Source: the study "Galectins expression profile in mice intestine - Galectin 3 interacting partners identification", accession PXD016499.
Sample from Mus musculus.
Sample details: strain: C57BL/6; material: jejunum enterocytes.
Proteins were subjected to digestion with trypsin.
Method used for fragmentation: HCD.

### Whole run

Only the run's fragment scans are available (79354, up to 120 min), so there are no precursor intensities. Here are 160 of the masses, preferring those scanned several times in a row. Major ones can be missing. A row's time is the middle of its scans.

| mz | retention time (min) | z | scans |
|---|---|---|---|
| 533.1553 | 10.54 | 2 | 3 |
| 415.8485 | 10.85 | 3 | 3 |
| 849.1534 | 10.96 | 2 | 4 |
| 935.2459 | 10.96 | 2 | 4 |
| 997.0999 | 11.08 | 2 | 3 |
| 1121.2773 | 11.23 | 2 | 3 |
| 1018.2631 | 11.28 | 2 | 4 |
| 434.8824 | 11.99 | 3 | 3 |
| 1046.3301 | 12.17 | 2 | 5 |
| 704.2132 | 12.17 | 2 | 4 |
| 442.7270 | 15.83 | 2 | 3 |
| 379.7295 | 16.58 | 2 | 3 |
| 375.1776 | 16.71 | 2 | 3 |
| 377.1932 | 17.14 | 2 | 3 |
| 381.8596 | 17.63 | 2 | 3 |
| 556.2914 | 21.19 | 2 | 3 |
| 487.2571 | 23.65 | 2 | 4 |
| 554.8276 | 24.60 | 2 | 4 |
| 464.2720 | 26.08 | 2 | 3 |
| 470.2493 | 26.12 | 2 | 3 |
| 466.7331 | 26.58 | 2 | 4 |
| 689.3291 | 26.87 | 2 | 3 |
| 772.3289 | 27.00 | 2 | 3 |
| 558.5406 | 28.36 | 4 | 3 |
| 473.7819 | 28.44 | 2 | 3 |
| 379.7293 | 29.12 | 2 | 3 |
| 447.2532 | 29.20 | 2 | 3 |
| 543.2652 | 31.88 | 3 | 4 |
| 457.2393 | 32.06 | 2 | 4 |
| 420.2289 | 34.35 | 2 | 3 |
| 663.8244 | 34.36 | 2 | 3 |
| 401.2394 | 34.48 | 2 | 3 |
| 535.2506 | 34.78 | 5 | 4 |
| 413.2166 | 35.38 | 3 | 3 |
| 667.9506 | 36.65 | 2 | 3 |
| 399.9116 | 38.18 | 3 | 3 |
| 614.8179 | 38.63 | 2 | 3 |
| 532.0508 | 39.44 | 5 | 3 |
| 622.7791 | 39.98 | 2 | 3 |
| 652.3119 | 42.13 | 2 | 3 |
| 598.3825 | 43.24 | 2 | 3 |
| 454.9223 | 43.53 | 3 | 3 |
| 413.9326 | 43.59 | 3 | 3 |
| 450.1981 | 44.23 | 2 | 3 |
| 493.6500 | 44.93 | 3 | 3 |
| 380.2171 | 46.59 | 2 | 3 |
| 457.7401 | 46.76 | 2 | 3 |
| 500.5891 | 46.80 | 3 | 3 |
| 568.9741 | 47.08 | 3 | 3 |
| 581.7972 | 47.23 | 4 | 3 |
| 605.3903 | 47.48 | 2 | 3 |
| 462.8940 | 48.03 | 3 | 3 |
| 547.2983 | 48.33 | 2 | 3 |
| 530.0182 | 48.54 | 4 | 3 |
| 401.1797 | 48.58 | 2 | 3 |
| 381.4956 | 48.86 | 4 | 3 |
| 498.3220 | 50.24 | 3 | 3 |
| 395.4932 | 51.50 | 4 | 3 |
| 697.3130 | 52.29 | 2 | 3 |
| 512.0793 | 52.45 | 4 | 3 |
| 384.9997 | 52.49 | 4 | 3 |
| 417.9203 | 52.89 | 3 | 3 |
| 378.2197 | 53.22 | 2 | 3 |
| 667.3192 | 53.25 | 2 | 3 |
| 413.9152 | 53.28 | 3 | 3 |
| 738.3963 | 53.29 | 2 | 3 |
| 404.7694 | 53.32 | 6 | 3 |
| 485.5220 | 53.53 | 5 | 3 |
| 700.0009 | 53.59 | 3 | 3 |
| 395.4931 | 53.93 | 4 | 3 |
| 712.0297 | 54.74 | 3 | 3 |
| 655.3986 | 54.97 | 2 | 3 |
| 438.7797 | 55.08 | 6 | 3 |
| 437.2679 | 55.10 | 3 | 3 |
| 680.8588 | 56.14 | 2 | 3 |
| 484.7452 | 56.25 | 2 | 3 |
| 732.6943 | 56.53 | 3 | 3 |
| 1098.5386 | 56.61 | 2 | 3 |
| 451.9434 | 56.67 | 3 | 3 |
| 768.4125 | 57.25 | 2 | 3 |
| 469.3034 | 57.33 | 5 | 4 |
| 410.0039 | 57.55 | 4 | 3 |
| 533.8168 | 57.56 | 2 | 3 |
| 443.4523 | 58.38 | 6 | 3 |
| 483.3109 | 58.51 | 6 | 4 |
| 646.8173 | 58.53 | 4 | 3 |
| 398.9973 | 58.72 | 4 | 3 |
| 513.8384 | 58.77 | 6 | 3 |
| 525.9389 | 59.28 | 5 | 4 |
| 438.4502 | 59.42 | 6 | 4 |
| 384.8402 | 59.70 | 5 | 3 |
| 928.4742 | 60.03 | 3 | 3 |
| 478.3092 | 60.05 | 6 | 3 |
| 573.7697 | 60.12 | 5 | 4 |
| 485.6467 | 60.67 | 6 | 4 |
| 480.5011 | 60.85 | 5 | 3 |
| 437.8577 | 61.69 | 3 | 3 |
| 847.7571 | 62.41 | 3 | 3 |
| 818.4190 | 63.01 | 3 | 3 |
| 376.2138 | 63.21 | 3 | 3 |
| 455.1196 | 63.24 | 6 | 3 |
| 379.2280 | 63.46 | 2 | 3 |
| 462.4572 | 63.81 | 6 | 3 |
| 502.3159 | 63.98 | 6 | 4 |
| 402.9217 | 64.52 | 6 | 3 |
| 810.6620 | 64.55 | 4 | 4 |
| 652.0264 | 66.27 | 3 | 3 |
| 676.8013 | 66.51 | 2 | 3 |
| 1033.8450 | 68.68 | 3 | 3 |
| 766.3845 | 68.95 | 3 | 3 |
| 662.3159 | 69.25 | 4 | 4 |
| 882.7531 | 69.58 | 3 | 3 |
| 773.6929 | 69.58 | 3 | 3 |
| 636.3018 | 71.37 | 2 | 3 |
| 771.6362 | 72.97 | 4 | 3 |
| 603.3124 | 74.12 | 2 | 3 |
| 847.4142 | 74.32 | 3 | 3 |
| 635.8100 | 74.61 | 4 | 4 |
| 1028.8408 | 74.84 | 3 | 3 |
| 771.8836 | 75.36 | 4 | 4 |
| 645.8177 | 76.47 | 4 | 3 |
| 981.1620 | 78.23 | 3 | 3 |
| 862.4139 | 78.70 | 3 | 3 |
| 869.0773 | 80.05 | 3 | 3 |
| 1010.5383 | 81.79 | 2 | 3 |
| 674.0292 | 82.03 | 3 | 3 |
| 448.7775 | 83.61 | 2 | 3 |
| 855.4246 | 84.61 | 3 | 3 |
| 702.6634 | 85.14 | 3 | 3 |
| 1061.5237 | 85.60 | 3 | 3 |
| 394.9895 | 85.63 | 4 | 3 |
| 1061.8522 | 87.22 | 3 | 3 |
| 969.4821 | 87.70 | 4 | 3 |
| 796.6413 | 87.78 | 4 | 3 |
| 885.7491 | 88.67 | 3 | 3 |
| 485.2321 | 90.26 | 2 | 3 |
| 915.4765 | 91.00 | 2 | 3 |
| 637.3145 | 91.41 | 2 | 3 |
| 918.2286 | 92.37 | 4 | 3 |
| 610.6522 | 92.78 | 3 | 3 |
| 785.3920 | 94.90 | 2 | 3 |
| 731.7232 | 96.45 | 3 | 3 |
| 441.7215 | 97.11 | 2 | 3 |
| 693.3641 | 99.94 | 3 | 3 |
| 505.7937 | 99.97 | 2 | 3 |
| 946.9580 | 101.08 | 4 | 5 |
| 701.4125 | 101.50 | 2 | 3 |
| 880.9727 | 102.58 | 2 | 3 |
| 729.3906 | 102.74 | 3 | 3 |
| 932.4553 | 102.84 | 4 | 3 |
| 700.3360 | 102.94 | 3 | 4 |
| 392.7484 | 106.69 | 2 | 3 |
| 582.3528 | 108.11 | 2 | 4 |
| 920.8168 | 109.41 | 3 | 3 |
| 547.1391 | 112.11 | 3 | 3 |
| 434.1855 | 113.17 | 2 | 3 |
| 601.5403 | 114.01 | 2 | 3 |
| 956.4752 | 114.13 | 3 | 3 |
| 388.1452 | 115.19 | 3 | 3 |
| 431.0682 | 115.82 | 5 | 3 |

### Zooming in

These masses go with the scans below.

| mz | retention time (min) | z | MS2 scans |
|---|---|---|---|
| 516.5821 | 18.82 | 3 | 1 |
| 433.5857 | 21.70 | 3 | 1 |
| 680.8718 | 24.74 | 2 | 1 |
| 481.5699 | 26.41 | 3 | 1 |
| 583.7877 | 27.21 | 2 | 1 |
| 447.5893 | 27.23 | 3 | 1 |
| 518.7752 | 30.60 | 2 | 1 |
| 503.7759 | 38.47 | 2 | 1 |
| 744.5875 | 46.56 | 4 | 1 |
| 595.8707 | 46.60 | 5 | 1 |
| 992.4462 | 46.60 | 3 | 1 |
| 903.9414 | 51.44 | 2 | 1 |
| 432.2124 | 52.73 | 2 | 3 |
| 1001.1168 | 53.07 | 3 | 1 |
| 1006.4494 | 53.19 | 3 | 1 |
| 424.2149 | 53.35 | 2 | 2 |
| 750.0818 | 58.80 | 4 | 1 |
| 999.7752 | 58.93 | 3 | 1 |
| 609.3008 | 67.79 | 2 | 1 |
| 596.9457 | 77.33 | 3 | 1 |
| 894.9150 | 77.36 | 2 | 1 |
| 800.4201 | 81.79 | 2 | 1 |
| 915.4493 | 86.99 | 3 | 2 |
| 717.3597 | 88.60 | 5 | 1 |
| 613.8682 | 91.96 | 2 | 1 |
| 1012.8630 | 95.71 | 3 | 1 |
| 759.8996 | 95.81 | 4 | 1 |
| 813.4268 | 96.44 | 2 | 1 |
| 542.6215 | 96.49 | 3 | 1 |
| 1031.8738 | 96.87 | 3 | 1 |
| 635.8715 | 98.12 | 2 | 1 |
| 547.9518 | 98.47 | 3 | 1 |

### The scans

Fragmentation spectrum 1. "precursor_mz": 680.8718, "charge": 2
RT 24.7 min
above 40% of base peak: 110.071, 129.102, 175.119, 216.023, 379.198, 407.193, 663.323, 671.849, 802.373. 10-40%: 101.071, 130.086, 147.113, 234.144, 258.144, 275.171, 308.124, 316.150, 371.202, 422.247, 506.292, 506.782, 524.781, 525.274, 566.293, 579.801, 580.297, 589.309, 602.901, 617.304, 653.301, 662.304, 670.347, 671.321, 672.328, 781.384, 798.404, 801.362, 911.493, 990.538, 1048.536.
Candidates:
- ALQHLQGELHSK, probability 0.99
Annotated peaks: 101.071 = Q immonium; 110.071 = H immonium; 129.102 = y1-H2O; 130.086 = y1-NH3; 147.113 = y1; 234.144 = y2; 371.202 = y3; 524.781 = y9^2; 579.801 = y10-H2O^2; 580.297 = y10-NH3^2; 670.347 = y6; 781.384 = y7-NH3; 798.404 = y7; 911.493 = y8; 990.538 = b9; 1048.536 = y9

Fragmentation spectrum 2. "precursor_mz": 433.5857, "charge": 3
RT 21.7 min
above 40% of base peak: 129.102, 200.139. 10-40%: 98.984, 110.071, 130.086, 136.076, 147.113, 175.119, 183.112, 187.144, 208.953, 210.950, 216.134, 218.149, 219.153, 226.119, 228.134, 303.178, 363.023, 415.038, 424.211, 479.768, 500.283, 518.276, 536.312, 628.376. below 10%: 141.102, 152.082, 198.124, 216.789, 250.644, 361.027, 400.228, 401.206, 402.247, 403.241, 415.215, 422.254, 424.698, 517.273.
Candidates:
- NILDSKPAANKK, probability 0.90
Annotated peaks: 129.102 = y1-H2O; 130.086 = y1-NH3; 147.113 = y1; 200.139 = a2; 228.134 = b2; 422.254 = y8^2; 479.768 = y9^2; 536.312 = y10^2; 628.376 = y6

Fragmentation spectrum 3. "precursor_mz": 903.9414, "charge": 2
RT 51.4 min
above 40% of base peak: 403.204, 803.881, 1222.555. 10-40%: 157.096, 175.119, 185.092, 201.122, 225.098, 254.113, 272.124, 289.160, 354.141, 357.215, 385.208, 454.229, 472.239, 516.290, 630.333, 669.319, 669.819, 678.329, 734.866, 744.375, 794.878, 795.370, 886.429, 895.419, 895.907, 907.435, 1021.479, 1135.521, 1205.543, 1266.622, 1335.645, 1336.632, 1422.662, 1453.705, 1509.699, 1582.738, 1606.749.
Candidates:
- ISPSSLSNNYNNINNR, probability 0.99
Annotated peaks: 157.096 = SP-CO internal; 175.119 = y1; 185.092 = SP internal; 201.122 = b2; 254.113 = SPS-H2O internal; 272.124 = SPS internal; 289.160 = y2; 357.215 = a4; 385.208 = b4; 403.204 = y3; 454.229 = b5-H2O; 472.239 = b5; 516.290 = y4; 630.333 = y5; 744.375 = y6; 794.878 = y14-H2O^2; 795.370 = y14-NH3^2; 803.881 = y14^2; 895.419 = parent-NH3^2; 907.435 = y7; 1021.479 = y8; 1135.521 = y9; 1222.555 = y10; 1335.645 = y11; 1422.662 = y12; 1509.699 = y13; 1606.749 = y14

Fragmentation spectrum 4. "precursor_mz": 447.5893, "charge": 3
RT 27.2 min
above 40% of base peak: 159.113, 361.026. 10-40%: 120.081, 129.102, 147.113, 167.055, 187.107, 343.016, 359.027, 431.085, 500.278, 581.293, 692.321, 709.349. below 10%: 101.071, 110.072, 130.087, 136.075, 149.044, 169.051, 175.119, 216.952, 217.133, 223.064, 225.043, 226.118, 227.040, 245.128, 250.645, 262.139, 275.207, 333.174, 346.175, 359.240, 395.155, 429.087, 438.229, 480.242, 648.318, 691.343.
Candidates: no confident match

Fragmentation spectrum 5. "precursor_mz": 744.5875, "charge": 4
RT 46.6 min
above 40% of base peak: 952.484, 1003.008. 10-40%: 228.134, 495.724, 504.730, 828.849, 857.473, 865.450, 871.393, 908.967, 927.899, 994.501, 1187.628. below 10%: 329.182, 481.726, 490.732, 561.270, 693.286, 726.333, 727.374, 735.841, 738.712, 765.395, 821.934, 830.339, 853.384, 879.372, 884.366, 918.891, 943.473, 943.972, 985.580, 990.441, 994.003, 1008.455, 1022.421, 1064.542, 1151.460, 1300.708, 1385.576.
Candidates:
- EGGHIVYDHLPTPSSPHESENEEC[+57.0215]VR, probability 0.90
Annotated peaks: 495.724 = b9-H2O^2; 504.730 = b9^2; 561.270 = b10^2; 693.286 = y11^2; 828.849 = y14^2; 853.384 = b8-H2O; 871.393 = b8; 879.372 = y15^2; 918.891 = y16-H2O^2; 927.899 = y16^2; 990.441 = b9-H2O; 1008.455 = b9; 1022.421 = y8; 1151.460 = y9; 1385.576 = y11
Probably mixed in: NLTSSSLNDISDKPEKDQLK/3 at m/z 744.72, with 228.134 = b2; 329.182 = b3; 857.473 = y7; 1187.628 = y10; 1300.708 = y11

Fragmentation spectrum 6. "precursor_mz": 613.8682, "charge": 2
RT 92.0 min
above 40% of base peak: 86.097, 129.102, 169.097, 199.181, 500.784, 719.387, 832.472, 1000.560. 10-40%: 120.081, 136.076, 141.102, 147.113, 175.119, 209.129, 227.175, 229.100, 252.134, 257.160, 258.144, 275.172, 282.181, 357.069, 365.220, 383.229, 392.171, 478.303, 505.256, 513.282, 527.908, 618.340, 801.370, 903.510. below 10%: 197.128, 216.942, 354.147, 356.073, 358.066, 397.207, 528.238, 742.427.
Candidates:
- LLPAITILGC[+57.0215]R, probability 0.99
Annotated peaks: 86.097 = L/I immonium; 141.102 = PA-CO internal; 169.097 = PA internal; 175.119 = y1; 199.181 = a2; 227.175 = b2; 282.181 = LPA internal; 383.229 = PAIT internal; 392.171 = y3; 500.784 = y9^2; 505.256 = y4; 618.340 = y5; 719.387 = y6; 832.472 = y7; 903.510 = y8; 1000.560 = y9

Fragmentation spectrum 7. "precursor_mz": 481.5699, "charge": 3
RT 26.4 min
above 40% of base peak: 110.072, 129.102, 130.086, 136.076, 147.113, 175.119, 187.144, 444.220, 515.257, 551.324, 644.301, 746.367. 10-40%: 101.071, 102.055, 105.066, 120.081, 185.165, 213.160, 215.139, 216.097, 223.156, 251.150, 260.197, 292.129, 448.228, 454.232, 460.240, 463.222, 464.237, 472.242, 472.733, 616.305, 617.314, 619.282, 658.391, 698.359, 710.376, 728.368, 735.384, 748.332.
Candidates:
- SRAEAETM[+15.9949]YQIK, probability 0.99
Annotated peaks: 101.071 = Q immonium; 102.055 = E immonium; 129.102 = y1-H2O; 130.086 = y1-NH3; 136.076 = Y immonium; 147.113 = y1; 260.197 = y2; 444.220 = b4; 460.240 = parent-CH4SO^3; 515.257 = b5; 551.324 = y4; 616.305 = a6; 644.301 = b6; 698.359 = y5

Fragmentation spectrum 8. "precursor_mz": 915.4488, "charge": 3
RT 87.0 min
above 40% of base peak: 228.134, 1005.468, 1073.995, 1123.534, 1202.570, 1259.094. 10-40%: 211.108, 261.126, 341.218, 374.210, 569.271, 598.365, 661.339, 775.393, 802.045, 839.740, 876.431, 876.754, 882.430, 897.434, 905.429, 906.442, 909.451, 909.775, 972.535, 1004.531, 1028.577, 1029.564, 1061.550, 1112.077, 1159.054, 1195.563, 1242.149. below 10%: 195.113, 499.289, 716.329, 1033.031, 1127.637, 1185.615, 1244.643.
Candidates:
- VQISAVHSEEDIDRC[+57.0215]VEAFVEVGR, probability 0.90
Annotated peaks: 211.108 = b2-NH3; 228.134 = b2; 341.218 = b3; 499.289 = b5; 598.365 = b6; 661.339 = y11^2; 775.393 = y13^2; 802.045 = y21^3; 839.740 = y22^3; 882.430 = y23^3; 897.434 = y15^2; 909.451 = parent-H2O^3; 909.775 = parent-NH3^3; 1005.468 = y17^2; 1073.995 = y18^2; 1123.534 = y19^2; 1159.054 = y20^2; 1195.563 = b11; 1202.570 = y21^2; 1259.094 = y22^2

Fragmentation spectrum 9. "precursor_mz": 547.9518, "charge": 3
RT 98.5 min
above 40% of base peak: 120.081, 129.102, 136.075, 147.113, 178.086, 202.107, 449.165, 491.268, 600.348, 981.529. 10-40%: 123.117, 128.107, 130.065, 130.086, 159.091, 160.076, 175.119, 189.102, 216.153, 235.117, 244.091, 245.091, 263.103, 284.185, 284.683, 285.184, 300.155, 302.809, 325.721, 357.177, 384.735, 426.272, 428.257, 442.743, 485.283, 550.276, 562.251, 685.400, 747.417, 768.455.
Candidates:
- [+42.0106]-YGGELVPHFPAWVK, probability 0.90
Annotated peaks: 120.081 = F immonium; 129.102 = y1-H2O; 130.086 = y1-NH3; 136.075 = Y immonium; 147.113 = y1; 159.091 = W immonium; 178.086 = a1; 235.117 = PH internal; 244.091 = GGE internal; 245.091 = b2-H2O; 263.103 = b2; 300.155 = GEL internal; 357.177 = GGEL internal; 442.743 = y7^2; 449.165 = b4; 485.283 = y4-H2O; 491.268 = y8^2; 550.276 = PHFPA internal; 562.251 = b5; 600.348 = y5; 747.417 = y6; 981.529 = y8

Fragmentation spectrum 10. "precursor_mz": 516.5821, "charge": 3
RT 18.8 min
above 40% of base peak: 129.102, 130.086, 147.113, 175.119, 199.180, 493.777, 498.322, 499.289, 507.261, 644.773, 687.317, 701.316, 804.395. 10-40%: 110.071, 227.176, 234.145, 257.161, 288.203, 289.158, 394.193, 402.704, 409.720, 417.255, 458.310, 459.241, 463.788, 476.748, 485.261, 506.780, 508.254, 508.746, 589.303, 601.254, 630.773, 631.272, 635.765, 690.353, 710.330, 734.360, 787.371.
Candidates:
- AEREDEDREASLK, probability 0.90
Annotated peaks: 129.102 = y1-H2O; 130.086 = y1-NH3; 147.113 = y1; 409.720 = y7^2; 601.254 = b5; 635.765 = b11-H2O^2; 644.773 = b11^2; 701.316 = b12^2

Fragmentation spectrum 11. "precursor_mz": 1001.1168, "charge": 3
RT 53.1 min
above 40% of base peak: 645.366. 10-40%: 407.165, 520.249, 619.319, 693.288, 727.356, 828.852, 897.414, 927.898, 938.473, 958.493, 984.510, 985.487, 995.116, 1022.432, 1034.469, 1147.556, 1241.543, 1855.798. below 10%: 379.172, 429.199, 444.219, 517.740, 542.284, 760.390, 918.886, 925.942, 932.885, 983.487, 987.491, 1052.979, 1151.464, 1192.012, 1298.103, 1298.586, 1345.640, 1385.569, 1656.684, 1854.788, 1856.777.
Candidates:
- [+26.0157]-EGGHIVYDHLPTPSSPHESENEEC[+57.0215]VR, probability 0.35
Annotated peaks: 379.172 = a4; 407.165 = b4; 517.740 = b9^2; 520.249 = b5; 619.319 = b6; 693.288 = y11^2; 828.852 = y14^2; 897.414 = b8; 918.886 = y16-H2O^2; 925.942 = b17^2; 927.898 = y16^2; 995.116 = parent-H2O^3; 1022.432 = y8; 1034.469 = b9; 1052.979 = y18^2; 1147.556 = b10; 1151.464 = y9; 1192.012 = y20^2; 1241.543 = y21^2; 1298.103 = y22^2; 1345.640 = b12; 1385.569 = y11; 1656.684 = y14; 1854.788 = y16; 1855.798 = y16 iso1

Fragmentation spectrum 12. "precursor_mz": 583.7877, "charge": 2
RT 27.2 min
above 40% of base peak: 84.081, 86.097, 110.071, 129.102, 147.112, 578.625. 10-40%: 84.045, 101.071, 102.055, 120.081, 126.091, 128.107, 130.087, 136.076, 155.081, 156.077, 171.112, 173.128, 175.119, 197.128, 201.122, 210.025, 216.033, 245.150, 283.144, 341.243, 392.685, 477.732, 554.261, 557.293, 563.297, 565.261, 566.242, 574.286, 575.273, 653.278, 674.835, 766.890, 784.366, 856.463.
Candidates: no reliable match

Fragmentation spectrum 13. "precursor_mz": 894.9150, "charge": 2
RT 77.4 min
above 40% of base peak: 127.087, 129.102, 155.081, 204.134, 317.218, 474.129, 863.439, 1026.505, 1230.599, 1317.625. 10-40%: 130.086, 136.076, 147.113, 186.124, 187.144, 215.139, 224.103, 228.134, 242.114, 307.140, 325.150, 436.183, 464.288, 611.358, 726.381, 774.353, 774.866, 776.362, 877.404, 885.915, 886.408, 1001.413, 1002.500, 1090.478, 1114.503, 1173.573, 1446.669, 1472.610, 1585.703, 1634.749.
Candidates:
- GPSTESGFYHDFFLGK, probability 0.99
Annotated peaks: 127.087 = a2; 129.102 = y1-H2O; 130.086 = y1-NH3; 136.076 = Y immonium; 147.113 = y1; 155.081 = b2; 186.124 = y2-H2O; 204.134 = y2; 224.103 = b3-H2O; 242.114 = b3; 317.218 = y3; 325.150 = b4-H2O; 464.288 = y4; 611.358 = y5; 726.381 = y6; 863.439 = y7; 885.915 = parent-H2O^2; 886.408 = parent-NH3^2; 1026.505 = y8; 1173.573 = y9; 1230.599 = y10; 1317.625 = y11; 1446.669 = y12; 1472.610 = b13; 1585.703 = b14; 1634.749 = y14

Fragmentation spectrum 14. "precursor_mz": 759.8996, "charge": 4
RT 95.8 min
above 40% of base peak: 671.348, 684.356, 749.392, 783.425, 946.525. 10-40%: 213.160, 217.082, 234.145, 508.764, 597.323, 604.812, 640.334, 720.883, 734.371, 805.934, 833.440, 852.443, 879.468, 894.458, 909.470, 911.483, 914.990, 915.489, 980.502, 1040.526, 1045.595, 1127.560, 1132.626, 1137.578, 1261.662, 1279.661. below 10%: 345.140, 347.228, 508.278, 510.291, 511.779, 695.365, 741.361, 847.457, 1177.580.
Candidates:
- LPLQSSPEGLDAAFIGVPLDTGTSNRPGAR, probability 0.90
Annotated peaks: 217.082 = DT internal; 508.764 = y10^2; 671.348 = y13^2; 720.883 = y14^2; 749.392 = y15^2; 805.934 = y16^2; 852.443 = b8; 879.468 = y17^2; 909.470 = b9; 914.990 = y18^2; 915.489 = y9; 1137.578 = b11; 1279.661 = b13

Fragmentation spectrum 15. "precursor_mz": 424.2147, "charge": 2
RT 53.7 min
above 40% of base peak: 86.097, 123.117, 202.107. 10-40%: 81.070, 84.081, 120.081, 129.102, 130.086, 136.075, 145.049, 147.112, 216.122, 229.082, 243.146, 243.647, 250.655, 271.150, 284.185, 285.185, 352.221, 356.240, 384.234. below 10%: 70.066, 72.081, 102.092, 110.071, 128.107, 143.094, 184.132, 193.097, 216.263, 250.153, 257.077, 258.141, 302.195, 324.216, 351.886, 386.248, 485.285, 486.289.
Candidates: unassigned

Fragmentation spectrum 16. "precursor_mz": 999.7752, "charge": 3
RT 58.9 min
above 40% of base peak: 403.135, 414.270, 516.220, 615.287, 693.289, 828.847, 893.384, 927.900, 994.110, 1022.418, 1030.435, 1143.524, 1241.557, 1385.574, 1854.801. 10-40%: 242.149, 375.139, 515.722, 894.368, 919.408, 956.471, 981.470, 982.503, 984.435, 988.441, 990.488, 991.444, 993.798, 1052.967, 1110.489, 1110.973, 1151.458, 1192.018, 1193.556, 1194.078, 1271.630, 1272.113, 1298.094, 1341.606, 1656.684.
Candidates:
- EGGHIVYDHLPTPSSPHESENEEC[+57.0215]VR with a sodium ion in place of a proton (+21.982 Da) (unlocalised), probability 0.40
Annotated peaks: 375.139 = a4; 403.135 = b4; 515.722 = b9^2; 516.220 = b5; 615.287 = b6; 693.289 = y11^2; 828.847 = y14^2; 893.384 = b8; 927.900 = y16^2; 984.435 = y17^2; 988.441 = b18^2; 994.110 = parent-NH3^3; 1022.418 = y8; 1030.435 = b9; 1052.967 = y18^2; 1110.489 = y19^2; 1143.524 = b10; 1151.458 = y9; 1192.018 = y20^2; 1241.557 = y21^2; 1298.094 = y22^2; 1341.606 = b12; 1385.574 = y11; 1656.684 = y14; 1854.801 = y16

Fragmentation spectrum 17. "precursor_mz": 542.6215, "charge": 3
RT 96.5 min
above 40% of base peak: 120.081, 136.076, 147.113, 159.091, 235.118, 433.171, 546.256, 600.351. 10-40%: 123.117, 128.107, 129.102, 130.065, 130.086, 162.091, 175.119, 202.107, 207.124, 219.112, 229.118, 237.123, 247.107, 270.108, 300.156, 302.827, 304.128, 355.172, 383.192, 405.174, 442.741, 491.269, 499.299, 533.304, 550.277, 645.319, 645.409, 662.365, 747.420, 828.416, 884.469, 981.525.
Relative to scan 9, this peptide measures about 15.99 Da lighter. Recurring here: that scan's y1, y5, y6, y7^2, y8 and y8^2. Shifted by that mass: scan 9's b2 to 247.107, b4 to 433.171, b5 to 546.256.
Candidates:
- [+26.0157]-YGGELVPHFPAWVK, probability 0.90
Annotated peaks: 120.081 = F immonium; 129.102 = y1-H2O; 130.086 = y1-NH3; 136.076 = Y immonium; 147.113 = y1; 159.091 = W immonium; 162.091 = a1; 207.124 = PH-CO internal; 219.112 = a2; 235.118 = PH internal; 247.107 = b2; 300.156 = GEL internal; 304.128 = b3; 405.174 = a4; 433.171 = b4; 442.741 = y7^2; 491.269 = y8^2; 546.256 = b5; 550.277 = PHFPA internal; 600.351 = y5; 645.319 = b6; 747.420 = y6; 884.469 = y7; 981.525 = y8

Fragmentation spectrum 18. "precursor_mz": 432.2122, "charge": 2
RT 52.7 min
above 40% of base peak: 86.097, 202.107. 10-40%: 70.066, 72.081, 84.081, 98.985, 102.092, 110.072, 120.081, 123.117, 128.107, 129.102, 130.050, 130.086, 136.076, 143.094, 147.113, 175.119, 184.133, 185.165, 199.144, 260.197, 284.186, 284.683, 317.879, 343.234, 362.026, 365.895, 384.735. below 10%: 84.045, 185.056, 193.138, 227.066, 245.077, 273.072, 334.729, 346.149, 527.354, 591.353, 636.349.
Candidates:
- [+42.0106]-DDAM[+15.9949]LLK, probability 0.40
Annotated peaks: 84.081 = K-NH3 immonium; 86.097 = L/I immonium; 129.102 = y1-H2O; 130.050 = a1; 130.086 = y1-NH3; 147.113 = y1; 245.077 = a2; 260.197 = y2; 273.072 = b2; 527.354 = y5-CH4SO; 591.353 = y5

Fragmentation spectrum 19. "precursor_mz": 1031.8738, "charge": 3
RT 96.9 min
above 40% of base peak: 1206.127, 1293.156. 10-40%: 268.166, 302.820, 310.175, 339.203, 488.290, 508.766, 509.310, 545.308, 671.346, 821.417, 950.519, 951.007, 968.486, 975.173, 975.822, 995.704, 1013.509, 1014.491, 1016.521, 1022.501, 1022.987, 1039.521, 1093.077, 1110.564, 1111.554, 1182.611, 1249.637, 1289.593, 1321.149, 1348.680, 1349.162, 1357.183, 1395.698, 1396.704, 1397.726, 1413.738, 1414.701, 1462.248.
Candidates:
- [+57.0215]-LPLQSSPEGLDAAFIGVPLDTGTSNRPGAR, probability 0.40
Annotated peaks: 268.166 = b2; 339.203 = PLQ internal; 508.766 = y10^2; 509.310 = b4; 671.346 = y13^2; 950.519 = y19^2; 975.173 = y29^3; 1016.521 = y10; 1093.077 = y22^2; 1206.127 = y24^2; 1249.637 = y25^2; 1293.156 = y26^2; 1348.680 = y27-NH3^2; 1357.183 = y27^2; 1413.738 = y28^2; 1462.248 = y29^2

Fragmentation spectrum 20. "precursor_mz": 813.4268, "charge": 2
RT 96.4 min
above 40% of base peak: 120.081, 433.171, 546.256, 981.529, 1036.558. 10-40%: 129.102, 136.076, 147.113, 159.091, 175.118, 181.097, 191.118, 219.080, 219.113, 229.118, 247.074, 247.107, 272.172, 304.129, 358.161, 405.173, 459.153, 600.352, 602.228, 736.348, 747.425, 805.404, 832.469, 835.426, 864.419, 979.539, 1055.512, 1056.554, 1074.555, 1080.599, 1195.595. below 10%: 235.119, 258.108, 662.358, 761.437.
The same neutral mass as scan 17, at another charge and at about the same time. Recurring here: that scan's b2, b3, b4, b5, y1, y5, y6 and y8.
Candidates:
- [+26.0157]-YGGELVPHFPAWVK, probability 0.90
Annotated peaks: 120.081 = F immonium; 129.102 = y1-H2O; 136.076 = Y immonium; 147.113 = y1; 159.091 = W immonium; 219.113 = a2; 235.119 = PH internal; 247.107 = b2; 304.129 = b3; 433.171 = b4; 546.256 = b5; 600.352 = y5; 747.425 = y6; 981.529 = y8; 1080.599 = y9

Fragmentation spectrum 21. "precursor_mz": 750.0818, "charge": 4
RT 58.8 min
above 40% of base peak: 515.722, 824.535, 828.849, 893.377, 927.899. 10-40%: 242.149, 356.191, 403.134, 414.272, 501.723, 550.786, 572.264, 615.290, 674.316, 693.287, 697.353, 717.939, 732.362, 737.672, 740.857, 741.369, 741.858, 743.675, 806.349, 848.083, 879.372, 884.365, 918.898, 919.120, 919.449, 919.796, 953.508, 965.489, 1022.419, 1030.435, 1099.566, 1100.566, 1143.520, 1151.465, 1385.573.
Candidates:
- EGGHIVYDHLPTPSSPHESENEEC[+57.0215]VR, carrying a sodium ion in place of a proton (+21.982 Da) at an undetermined site, probability 0.40
Annotated peaks: 403.134 = b4; 515.722 = b9^2; 572.264 = b10^2; 615.290 = b6; 693.287 = y11^2; 806.349 = y6; 828.849 = y14^2; 879.372 = y15^2; 893.377 = b8; 918.898 = y16-H2O^2; 927.899 = y16^2; 1022.419 = y8; 1030.435 = b9; 1143.520 = b10; 1151.465 = y9; 1385.573 = y11

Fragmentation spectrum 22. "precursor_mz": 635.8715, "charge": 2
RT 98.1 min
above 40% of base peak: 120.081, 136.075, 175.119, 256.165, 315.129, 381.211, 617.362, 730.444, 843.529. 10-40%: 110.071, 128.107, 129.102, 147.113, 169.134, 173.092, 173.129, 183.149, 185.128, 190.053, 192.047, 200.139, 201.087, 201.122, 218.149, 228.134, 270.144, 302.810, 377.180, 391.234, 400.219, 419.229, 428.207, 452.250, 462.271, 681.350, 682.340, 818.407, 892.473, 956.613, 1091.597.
Candidates:
- AENILLTVLER, probability 0.99
Annotated peaks: 173.092 = a2; 175.119 = y1; 201.087 = b2; 315.129 = b3; 400.219 = y3-NH3; 617.362 = y5; 730.444 = y6; 843.529 = y7; 956.613 = y8

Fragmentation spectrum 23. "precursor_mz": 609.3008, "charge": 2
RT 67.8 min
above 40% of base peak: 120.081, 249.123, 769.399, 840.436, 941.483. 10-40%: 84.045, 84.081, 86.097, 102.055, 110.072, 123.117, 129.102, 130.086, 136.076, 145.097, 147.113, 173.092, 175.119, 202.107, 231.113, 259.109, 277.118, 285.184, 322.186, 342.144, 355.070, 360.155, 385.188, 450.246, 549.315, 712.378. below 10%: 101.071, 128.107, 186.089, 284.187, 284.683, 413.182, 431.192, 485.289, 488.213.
Candidates:
- EFTAGYVQFR, probability 0.99
Annotated peaks: 84.045 = E-H2O immonium; 101.071 = Q immonium; 102.055 = a1; 120.081 = F immonium; 136.076 = Y immonium; 145.097 = TA-CO internal; 173.092 = TA internal; 175.119 = y1; 249.123 = a2; 259.109 = b2-H2O; 277.118 = b2; 322.186 = y2; 360.155 = b3-H2O; 431.192 = b4-H2O; 450.246 = y3; 488.213 = b5-H2O; 549.315 = y4; 712.378 = y5; 769.399 = y6; 840.436 = y7; 941.483 = y8

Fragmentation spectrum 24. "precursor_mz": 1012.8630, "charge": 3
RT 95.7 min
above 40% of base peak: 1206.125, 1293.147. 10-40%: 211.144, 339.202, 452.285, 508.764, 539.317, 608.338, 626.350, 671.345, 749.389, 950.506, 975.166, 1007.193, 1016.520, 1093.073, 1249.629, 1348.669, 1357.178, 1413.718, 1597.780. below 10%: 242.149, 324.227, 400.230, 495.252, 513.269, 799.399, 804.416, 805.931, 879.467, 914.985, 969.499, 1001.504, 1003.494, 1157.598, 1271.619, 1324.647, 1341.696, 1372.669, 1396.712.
The same neutral mass as scan 14, at another charge and at about the same time. Recurring here: that scan's y10^2, y13^2, y15^2, y16^2, y17^2 and y18^2.
Candidates:
- LPLQSSPEGLDAAFIGVPLDTGTSNRPGAR, probability 0.99
Annotated peaks: 211.144 = b2; 242.149 = LQ internal; 324.227 = b3; 339.202 = PLQ internal; 400.230 = y4; 452.285 = b4; 508.764 = y10^2; 513.269 = PLQSS internal; 539.317 = b5; 608.338 = b6-H2O; 626.350 = b6; 671.345 = y13^2; 749.389 = y15^2; 805.931 = y16^2; 879.467 = y17^2; 914.985 = y18^2; 950.506 = y19^2; 975.166 = y29^3; 1007.193 = parent-NH3^3; 1016.520 = y10; 1093.073 = y22^2; 1157.598 = y23^2; 1206.125 = y24^2; 1249.629 = y25^2; 1293.147 = y26^2; 1324.647 = y13-NH3; 1341.696 = y13; 1348.669 = y27-NH3^2; 1357.178 = y27^2; 1413.718 = y28^2

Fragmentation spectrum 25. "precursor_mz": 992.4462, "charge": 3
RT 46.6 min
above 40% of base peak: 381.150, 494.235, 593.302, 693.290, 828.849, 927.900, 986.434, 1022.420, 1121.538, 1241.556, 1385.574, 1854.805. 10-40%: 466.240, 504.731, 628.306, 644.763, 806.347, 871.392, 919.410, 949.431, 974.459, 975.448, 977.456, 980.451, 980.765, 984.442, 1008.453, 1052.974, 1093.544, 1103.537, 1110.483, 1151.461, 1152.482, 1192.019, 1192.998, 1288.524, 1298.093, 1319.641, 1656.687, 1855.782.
The same neutral mass as scan 5, in a different charge state and at about the same time. Recurring here: that scan's b9, b9^2, y8, y9, y11, y11^2, y14^2 and y16^2.
Candidates:
- EGGHIVYDHLPTPSSPHESENEEC[+57.0215]VR, probability 0.99
Annotated peaks: 381.150 = b4; 466.240 = a5; 494.235 = b5; 504.731 = b9^2; 593.302 = b6; 644.763 = y10^2; 693.290 = y11^2; 806.347 = y6; 828.849 = y14^2; 871.392 = b8; 927.900 = y16^2; 949.431 = y25^3; 977.456 = b18^2; 984.442 = y17^2; 986.434 = parent-H2O^3; 1008.453 = b9; 1022.420 = y8; 1052.974 = y18^2; 1093.544 = a10; 1103.537 = b10-H2O; 1110.483 = y19^2; 1121.538 = b10; 1151.461 = y9; 1192.019 = y20^2; 1241.556 = y21^2; 1288.524 = y10; 1298.093 = y22^2; 1319.641 = b12; 1385.574 = y11; 1656.687 = y14; 1854.805 = y16

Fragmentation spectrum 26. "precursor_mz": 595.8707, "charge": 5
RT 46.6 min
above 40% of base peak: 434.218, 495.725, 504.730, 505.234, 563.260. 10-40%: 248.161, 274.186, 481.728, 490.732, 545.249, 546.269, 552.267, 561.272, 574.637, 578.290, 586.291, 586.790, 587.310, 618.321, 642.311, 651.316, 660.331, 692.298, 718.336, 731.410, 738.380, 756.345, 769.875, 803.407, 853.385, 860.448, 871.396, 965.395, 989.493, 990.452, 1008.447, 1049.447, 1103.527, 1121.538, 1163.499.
Same neutral mass as scan 25, at another charge and at about the same time. Shared peaks include scan 25's b8, b9, b9^2 and b10.
Candidates:
- EGGHIVYDHLPTPSSPHESENEEC[+57.0215]VR, probability 0.90
Annotated peaks: 274.186 = y2; 434.218 = y3; 495.725 = b9-H2O^2; 504.730 = b9^2; 505.234 = b9^2 iso1; 545.249 = y4-H2O; 552.267 = b10-H2O^2; 561.272 = b10^2; 563.260 = y4; 651.316 = b12-H2O^2; 692.298 = y5; 853.385 = b8-H2O; 871.396 = b8; 990.452 = b9-H2O; 1008.447 = b9; 1103.527 = b10-H2O; 1121.538 = b10

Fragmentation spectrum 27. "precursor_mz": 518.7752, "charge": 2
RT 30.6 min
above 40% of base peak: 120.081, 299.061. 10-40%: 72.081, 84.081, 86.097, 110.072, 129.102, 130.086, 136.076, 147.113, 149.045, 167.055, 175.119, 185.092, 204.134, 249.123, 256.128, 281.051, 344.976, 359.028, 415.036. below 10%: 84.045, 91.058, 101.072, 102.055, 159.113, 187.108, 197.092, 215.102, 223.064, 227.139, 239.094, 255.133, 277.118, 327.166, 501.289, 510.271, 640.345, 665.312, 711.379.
Candidates:
- [+26.0157]-VEQHVVDGK, probability 0.40
Annotated peaks: 72.081 = V immonium; 84.045 = E-H2O immonium; 84.081 = K-NH3 immonium; 101.072 = Q immonium; 102.055 = E immonium; 110.072 = H immonium; 129.102 = y1-H2O; 130.086 = y1-NH3; 147.113 = y1; 187.108 = y2-NH3; 204.134 = y2; 227.139 = a2; 255.133 = b2; 510.271 = parent-NH3^2

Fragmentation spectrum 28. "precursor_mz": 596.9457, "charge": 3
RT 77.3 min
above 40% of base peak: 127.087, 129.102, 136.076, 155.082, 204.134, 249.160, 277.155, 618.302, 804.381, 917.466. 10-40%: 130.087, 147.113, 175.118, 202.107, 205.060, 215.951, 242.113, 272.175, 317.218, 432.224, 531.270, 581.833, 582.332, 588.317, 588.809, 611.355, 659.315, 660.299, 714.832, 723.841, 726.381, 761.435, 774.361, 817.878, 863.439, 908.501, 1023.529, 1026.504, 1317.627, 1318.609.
The same neutral mass as scan 13, at another charge and at about the same time. The peaks in common include that scan's y1, y2, y3, y5, y6, y7, y8 and y11.
Candidates:
- GPSTESGFYHDFFLGK, probability 0.99
Annotated peaks: 127.087 = a2; 129.102 = y1-H2O; 130.087 = y1-NH3; 136.076 = Y immonium; 147.113 = y1; 155.082 = b2; 204.134 = y2; 242.113 = b3; 317.218 = y3; 432.224 = y7^2; 611.355 = y5; 659.315 = y11^2; 714.832 = y12-H2O^2; 723.841 = y12^2; 726.381 = y6; 774.361 = y13^2; 817.878 = y14^2; 863.439 = y7; 1026.504 = y8; 1317.627 = y11

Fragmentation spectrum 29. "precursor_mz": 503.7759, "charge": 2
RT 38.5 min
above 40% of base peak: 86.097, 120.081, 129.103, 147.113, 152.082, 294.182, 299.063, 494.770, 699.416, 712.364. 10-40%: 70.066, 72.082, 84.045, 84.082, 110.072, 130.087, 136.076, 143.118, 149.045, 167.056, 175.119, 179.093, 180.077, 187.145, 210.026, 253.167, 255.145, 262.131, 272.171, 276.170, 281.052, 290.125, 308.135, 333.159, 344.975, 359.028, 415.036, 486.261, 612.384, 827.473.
Candidates:
- [+42.0106]-HQSVQLPR, probability 0.85
Annotated peaks: 70.066 = P immonium; 72.082 = V immonium; 84.045 = Q-NH3 immonium; 86.097 = L/I immonium; 110.072 = H immonium; 152.082 = a1; 175.119 = y1; 180.077 = b1; 255.145 = y2-NH3; 272.171 = y2; 290.125 = b2-H2O; 308.135 = b2; 494.770 = parent-H2O^2; 612.384 = y5; 699.416 = y6; 827.473 = y7

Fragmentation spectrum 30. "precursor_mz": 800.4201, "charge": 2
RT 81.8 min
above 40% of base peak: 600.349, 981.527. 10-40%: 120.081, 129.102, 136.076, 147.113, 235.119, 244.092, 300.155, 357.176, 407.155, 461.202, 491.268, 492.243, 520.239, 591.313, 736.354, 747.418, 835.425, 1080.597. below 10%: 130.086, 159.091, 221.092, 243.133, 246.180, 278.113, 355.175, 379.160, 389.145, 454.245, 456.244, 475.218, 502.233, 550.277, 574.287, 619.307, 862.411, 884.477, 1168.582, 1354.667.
Against scan 20, the neutral mass is about 26.01 Da lighter. The peaks in common include that scan's y1, y5, y6, y8 and y9. Moved by the same mass: scan 20's b2 to 221.092, b3 to 278.113, b4 to 407.155, b5 to 520.239.
Candidates:
- YGGELVPHFPAWVK, probability 0.99
Annotated peaks: 120.081 = F immonium; 129.102 = y1-H2O; 130.086 = y1-NH3; 136.076 = Y immonium; 147.113 = y1; 159.091 = W immonium; 221.092 = b2; 235.119 = PH internal; 243.133 = EL internal; 244.092 = GGE internal; 246.180 = y2; 278.113 = b3; 300.155 = GEL internal; 355.175 = PAW internal; 357.176 = GGEL internal; 379.160 = a4; 389.145 = b4-H2O; 407.155 = b4; 454.245 = PAWV internal; 491.268 = y8^2; 492.243 = a5; 502.233 = b5-H2O; 520.239 = b5; 550.277 = PHFPA internal; 591.313 = a6; 600.349 = y5; 619.307 = b6; 736.354 = PHFPAW internal; 747.418 = y6; 884.477 = y7; 981.527 = y8; 1080.597 = y9; 1168.582 = b11; 1354.667 = b12

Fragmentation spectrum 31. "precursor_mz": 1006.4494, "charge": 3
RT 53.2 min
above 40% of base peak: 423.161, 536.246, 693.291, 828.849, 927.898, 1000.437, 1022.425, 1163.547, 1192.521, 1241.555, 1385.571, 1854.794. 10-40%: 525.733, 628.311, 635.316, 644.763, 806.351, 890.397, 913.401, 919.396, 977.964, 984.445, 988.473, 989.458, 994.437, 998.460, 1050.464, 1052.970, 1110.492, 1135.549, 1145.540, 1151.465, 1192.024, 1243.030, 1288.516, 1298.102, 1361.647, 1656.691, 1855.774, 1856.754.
Against scan 5, this peptide measures about 42.01 Da heavier. Recurring here: that scan's y8, y9, y11, y11^2, y14^2 and y16^2. Shifted by that mass, divided by the ion's charge: that scan's b8 to 913.401, b9 to 1050.464, b9^2 to 525.733.
Candidates:
- [+42.0106]-EGGHIVYDHLPTPSSPHESENEEC[+57.0215]VR, probability 0.50
Annotated peaks: 423.161 = b4; 525.733 = b9^2; 536.246 = b5; 635.316 = b6; 644.763 = y10^2; 693.291 = y11^2; 806.351 = y6; 828.849 = y14^2; 913.401 = b8; 919.396 = y16-NH3^2; 927.898 = y16^2; 984.445 = y17^2; 989.458 = b18-H2O^2; 998.460 = b18^2; 1000.437 = parent-H2O^3; 1022.425 = y8; 1050.464 = b9; 1052.970 = y18^2; 1110.492 = y19^2; 1135.549 = a10; 1145.540 = b10-H2O; 1151.465 = y9; 1163.547 = b10; 1192.024 = y20^2; 1192.521 = y20^2 iso1; 1241.555 = y21^2; 1288.516 = y10; 1298.102 = y22^2; 1361.647 = b12; 1385.571 = y11; 1656.691 = y14; 1854.794 = y16

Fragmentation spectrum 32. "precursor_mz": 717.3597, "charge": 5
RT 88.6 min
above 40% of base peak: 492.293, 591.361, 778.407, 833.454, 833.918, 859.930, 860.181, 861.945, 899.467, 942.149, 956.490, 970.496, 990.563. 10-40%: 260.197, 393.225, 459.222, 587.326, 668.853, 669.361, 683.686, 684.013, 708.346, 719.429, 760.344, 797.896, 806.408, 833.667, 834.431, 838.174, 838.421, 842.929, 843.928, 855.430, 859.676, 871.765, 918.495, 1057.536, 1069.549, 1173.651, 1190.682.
Candidates:
- FSQM[+15.9949]LHPIFEEASDVIKEEYPDKNQVVFAR, probability 0.90
Annotated peaks: 393.225 = y3; 492.293 = y4; 587.326 = y10^2; 591.361 = y5; 668.853 = y11^2; 684.013 = y17^3; 719.429 = y6; 760.344 = b6; 797.896 = y13^2; 833.454 = y7; 861.945 = y14^2; 871.765 = y22^3; 918.495 = y15^2; 970.496 = b8; 1173.651 = y10

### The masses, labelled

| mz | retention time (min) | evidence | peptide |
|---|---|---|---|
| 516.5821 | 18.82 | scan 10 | AEREDEDREASLK |
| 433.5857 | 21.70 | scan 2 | NILDSKPAANKK |
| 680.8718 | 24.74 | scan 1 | ALQHLQGELHSK |
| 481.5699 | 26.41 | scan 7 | SRAEAETM[+15.9949]YQIK |
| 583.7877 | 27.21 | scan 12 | no label |
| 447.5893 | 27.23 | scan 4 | no label |
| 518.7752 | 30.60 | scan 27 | [+26.0157]-VEQHVVDGK (only a guess) |
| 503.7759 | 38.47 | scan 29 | [+42.0106]-HQSVQLPR |
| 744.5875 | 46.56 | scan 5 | EGGHIVYDHLPTPSSPHESENEEC[+57.0215]VR |
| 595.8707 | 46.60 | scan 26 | EGGHIVYDHLPTPSSPHESENEEC[+57.0215]VR |
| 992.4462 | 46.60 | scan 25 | EGGHIVYDHLPTPSSPHESENEEC[+57.0215]VR |
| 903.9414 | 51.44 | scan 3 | ISPSSLSNNYNNINNR |
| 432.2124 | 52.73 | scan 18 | [+42.0106]-DDAM[+15.9949]LLK (only a guess) |
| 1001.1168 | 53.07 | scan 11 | [+26.0157]-EGGHIVYDHLPTPSSPHESENEEC[+57.0215]VR (only a guess) |
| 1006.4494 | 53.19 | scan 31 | [+42.0106]-EGGHIVYDHLPTPSSPHESENEEC[+57.0215]VR (uncertain) |
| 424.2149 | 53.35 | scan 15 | no label |
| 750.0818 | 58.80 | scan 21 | EGGHIVYDHLPTPSSPHESENEEC[+57.0215]VR with a sodium ion in place of a proton (+21.982 Da) (unlocalised) (only a guess) |
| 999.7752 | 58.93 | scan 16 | EGGHIVYDHLPTPSSPHESENEEC[+57.0215]VR with a sodium ion in place of a proton (+21.982 Da) (unlocalised) (only a guess) |
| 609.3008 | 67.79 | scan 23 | EFTAGYVQFR |
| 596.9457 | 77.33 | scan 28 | GPSTESGFYHDFFLGK |
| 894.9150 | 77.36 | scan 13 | GPSTESGFYHDFFLGK |
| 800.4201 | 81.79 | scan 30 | YGGELVPHFPAWVK |
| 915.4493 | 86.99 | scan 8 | VQISAVHSEEDIDRC[+57.0215]VEAFVEVGR |
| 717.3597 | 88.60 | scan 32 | FSQM[+15.9949]LHPIFEEASDVIKEEYPDKNQVVFAR |
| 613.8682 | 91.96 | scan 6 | LLPAITILGC[+57.0215]R |
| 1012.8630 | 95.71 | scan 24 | LPLQSSPEGLDAAFIGVPLDTGTSNRPGAR |
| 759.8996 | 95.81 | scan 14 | LPLQSSPEGLDAAFIGVPLDTGTSNRPGAR |
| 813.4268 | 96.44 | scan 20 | [+26.0157]-YGGELVPHFPAWVK |
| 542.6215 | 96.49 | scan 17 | [+26.0157]-YGGELVPHFPAWVK |
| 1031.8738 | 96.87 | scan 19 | [+57.0215]-LPLQSSPEGLDAAFIGVPLDTGTSNRPGAR (only a guess) |
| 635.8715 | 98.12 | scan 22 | AENILLTVLER |
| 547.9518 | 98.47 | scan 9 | [+42.0106]-YGGELVPHFPAWVK |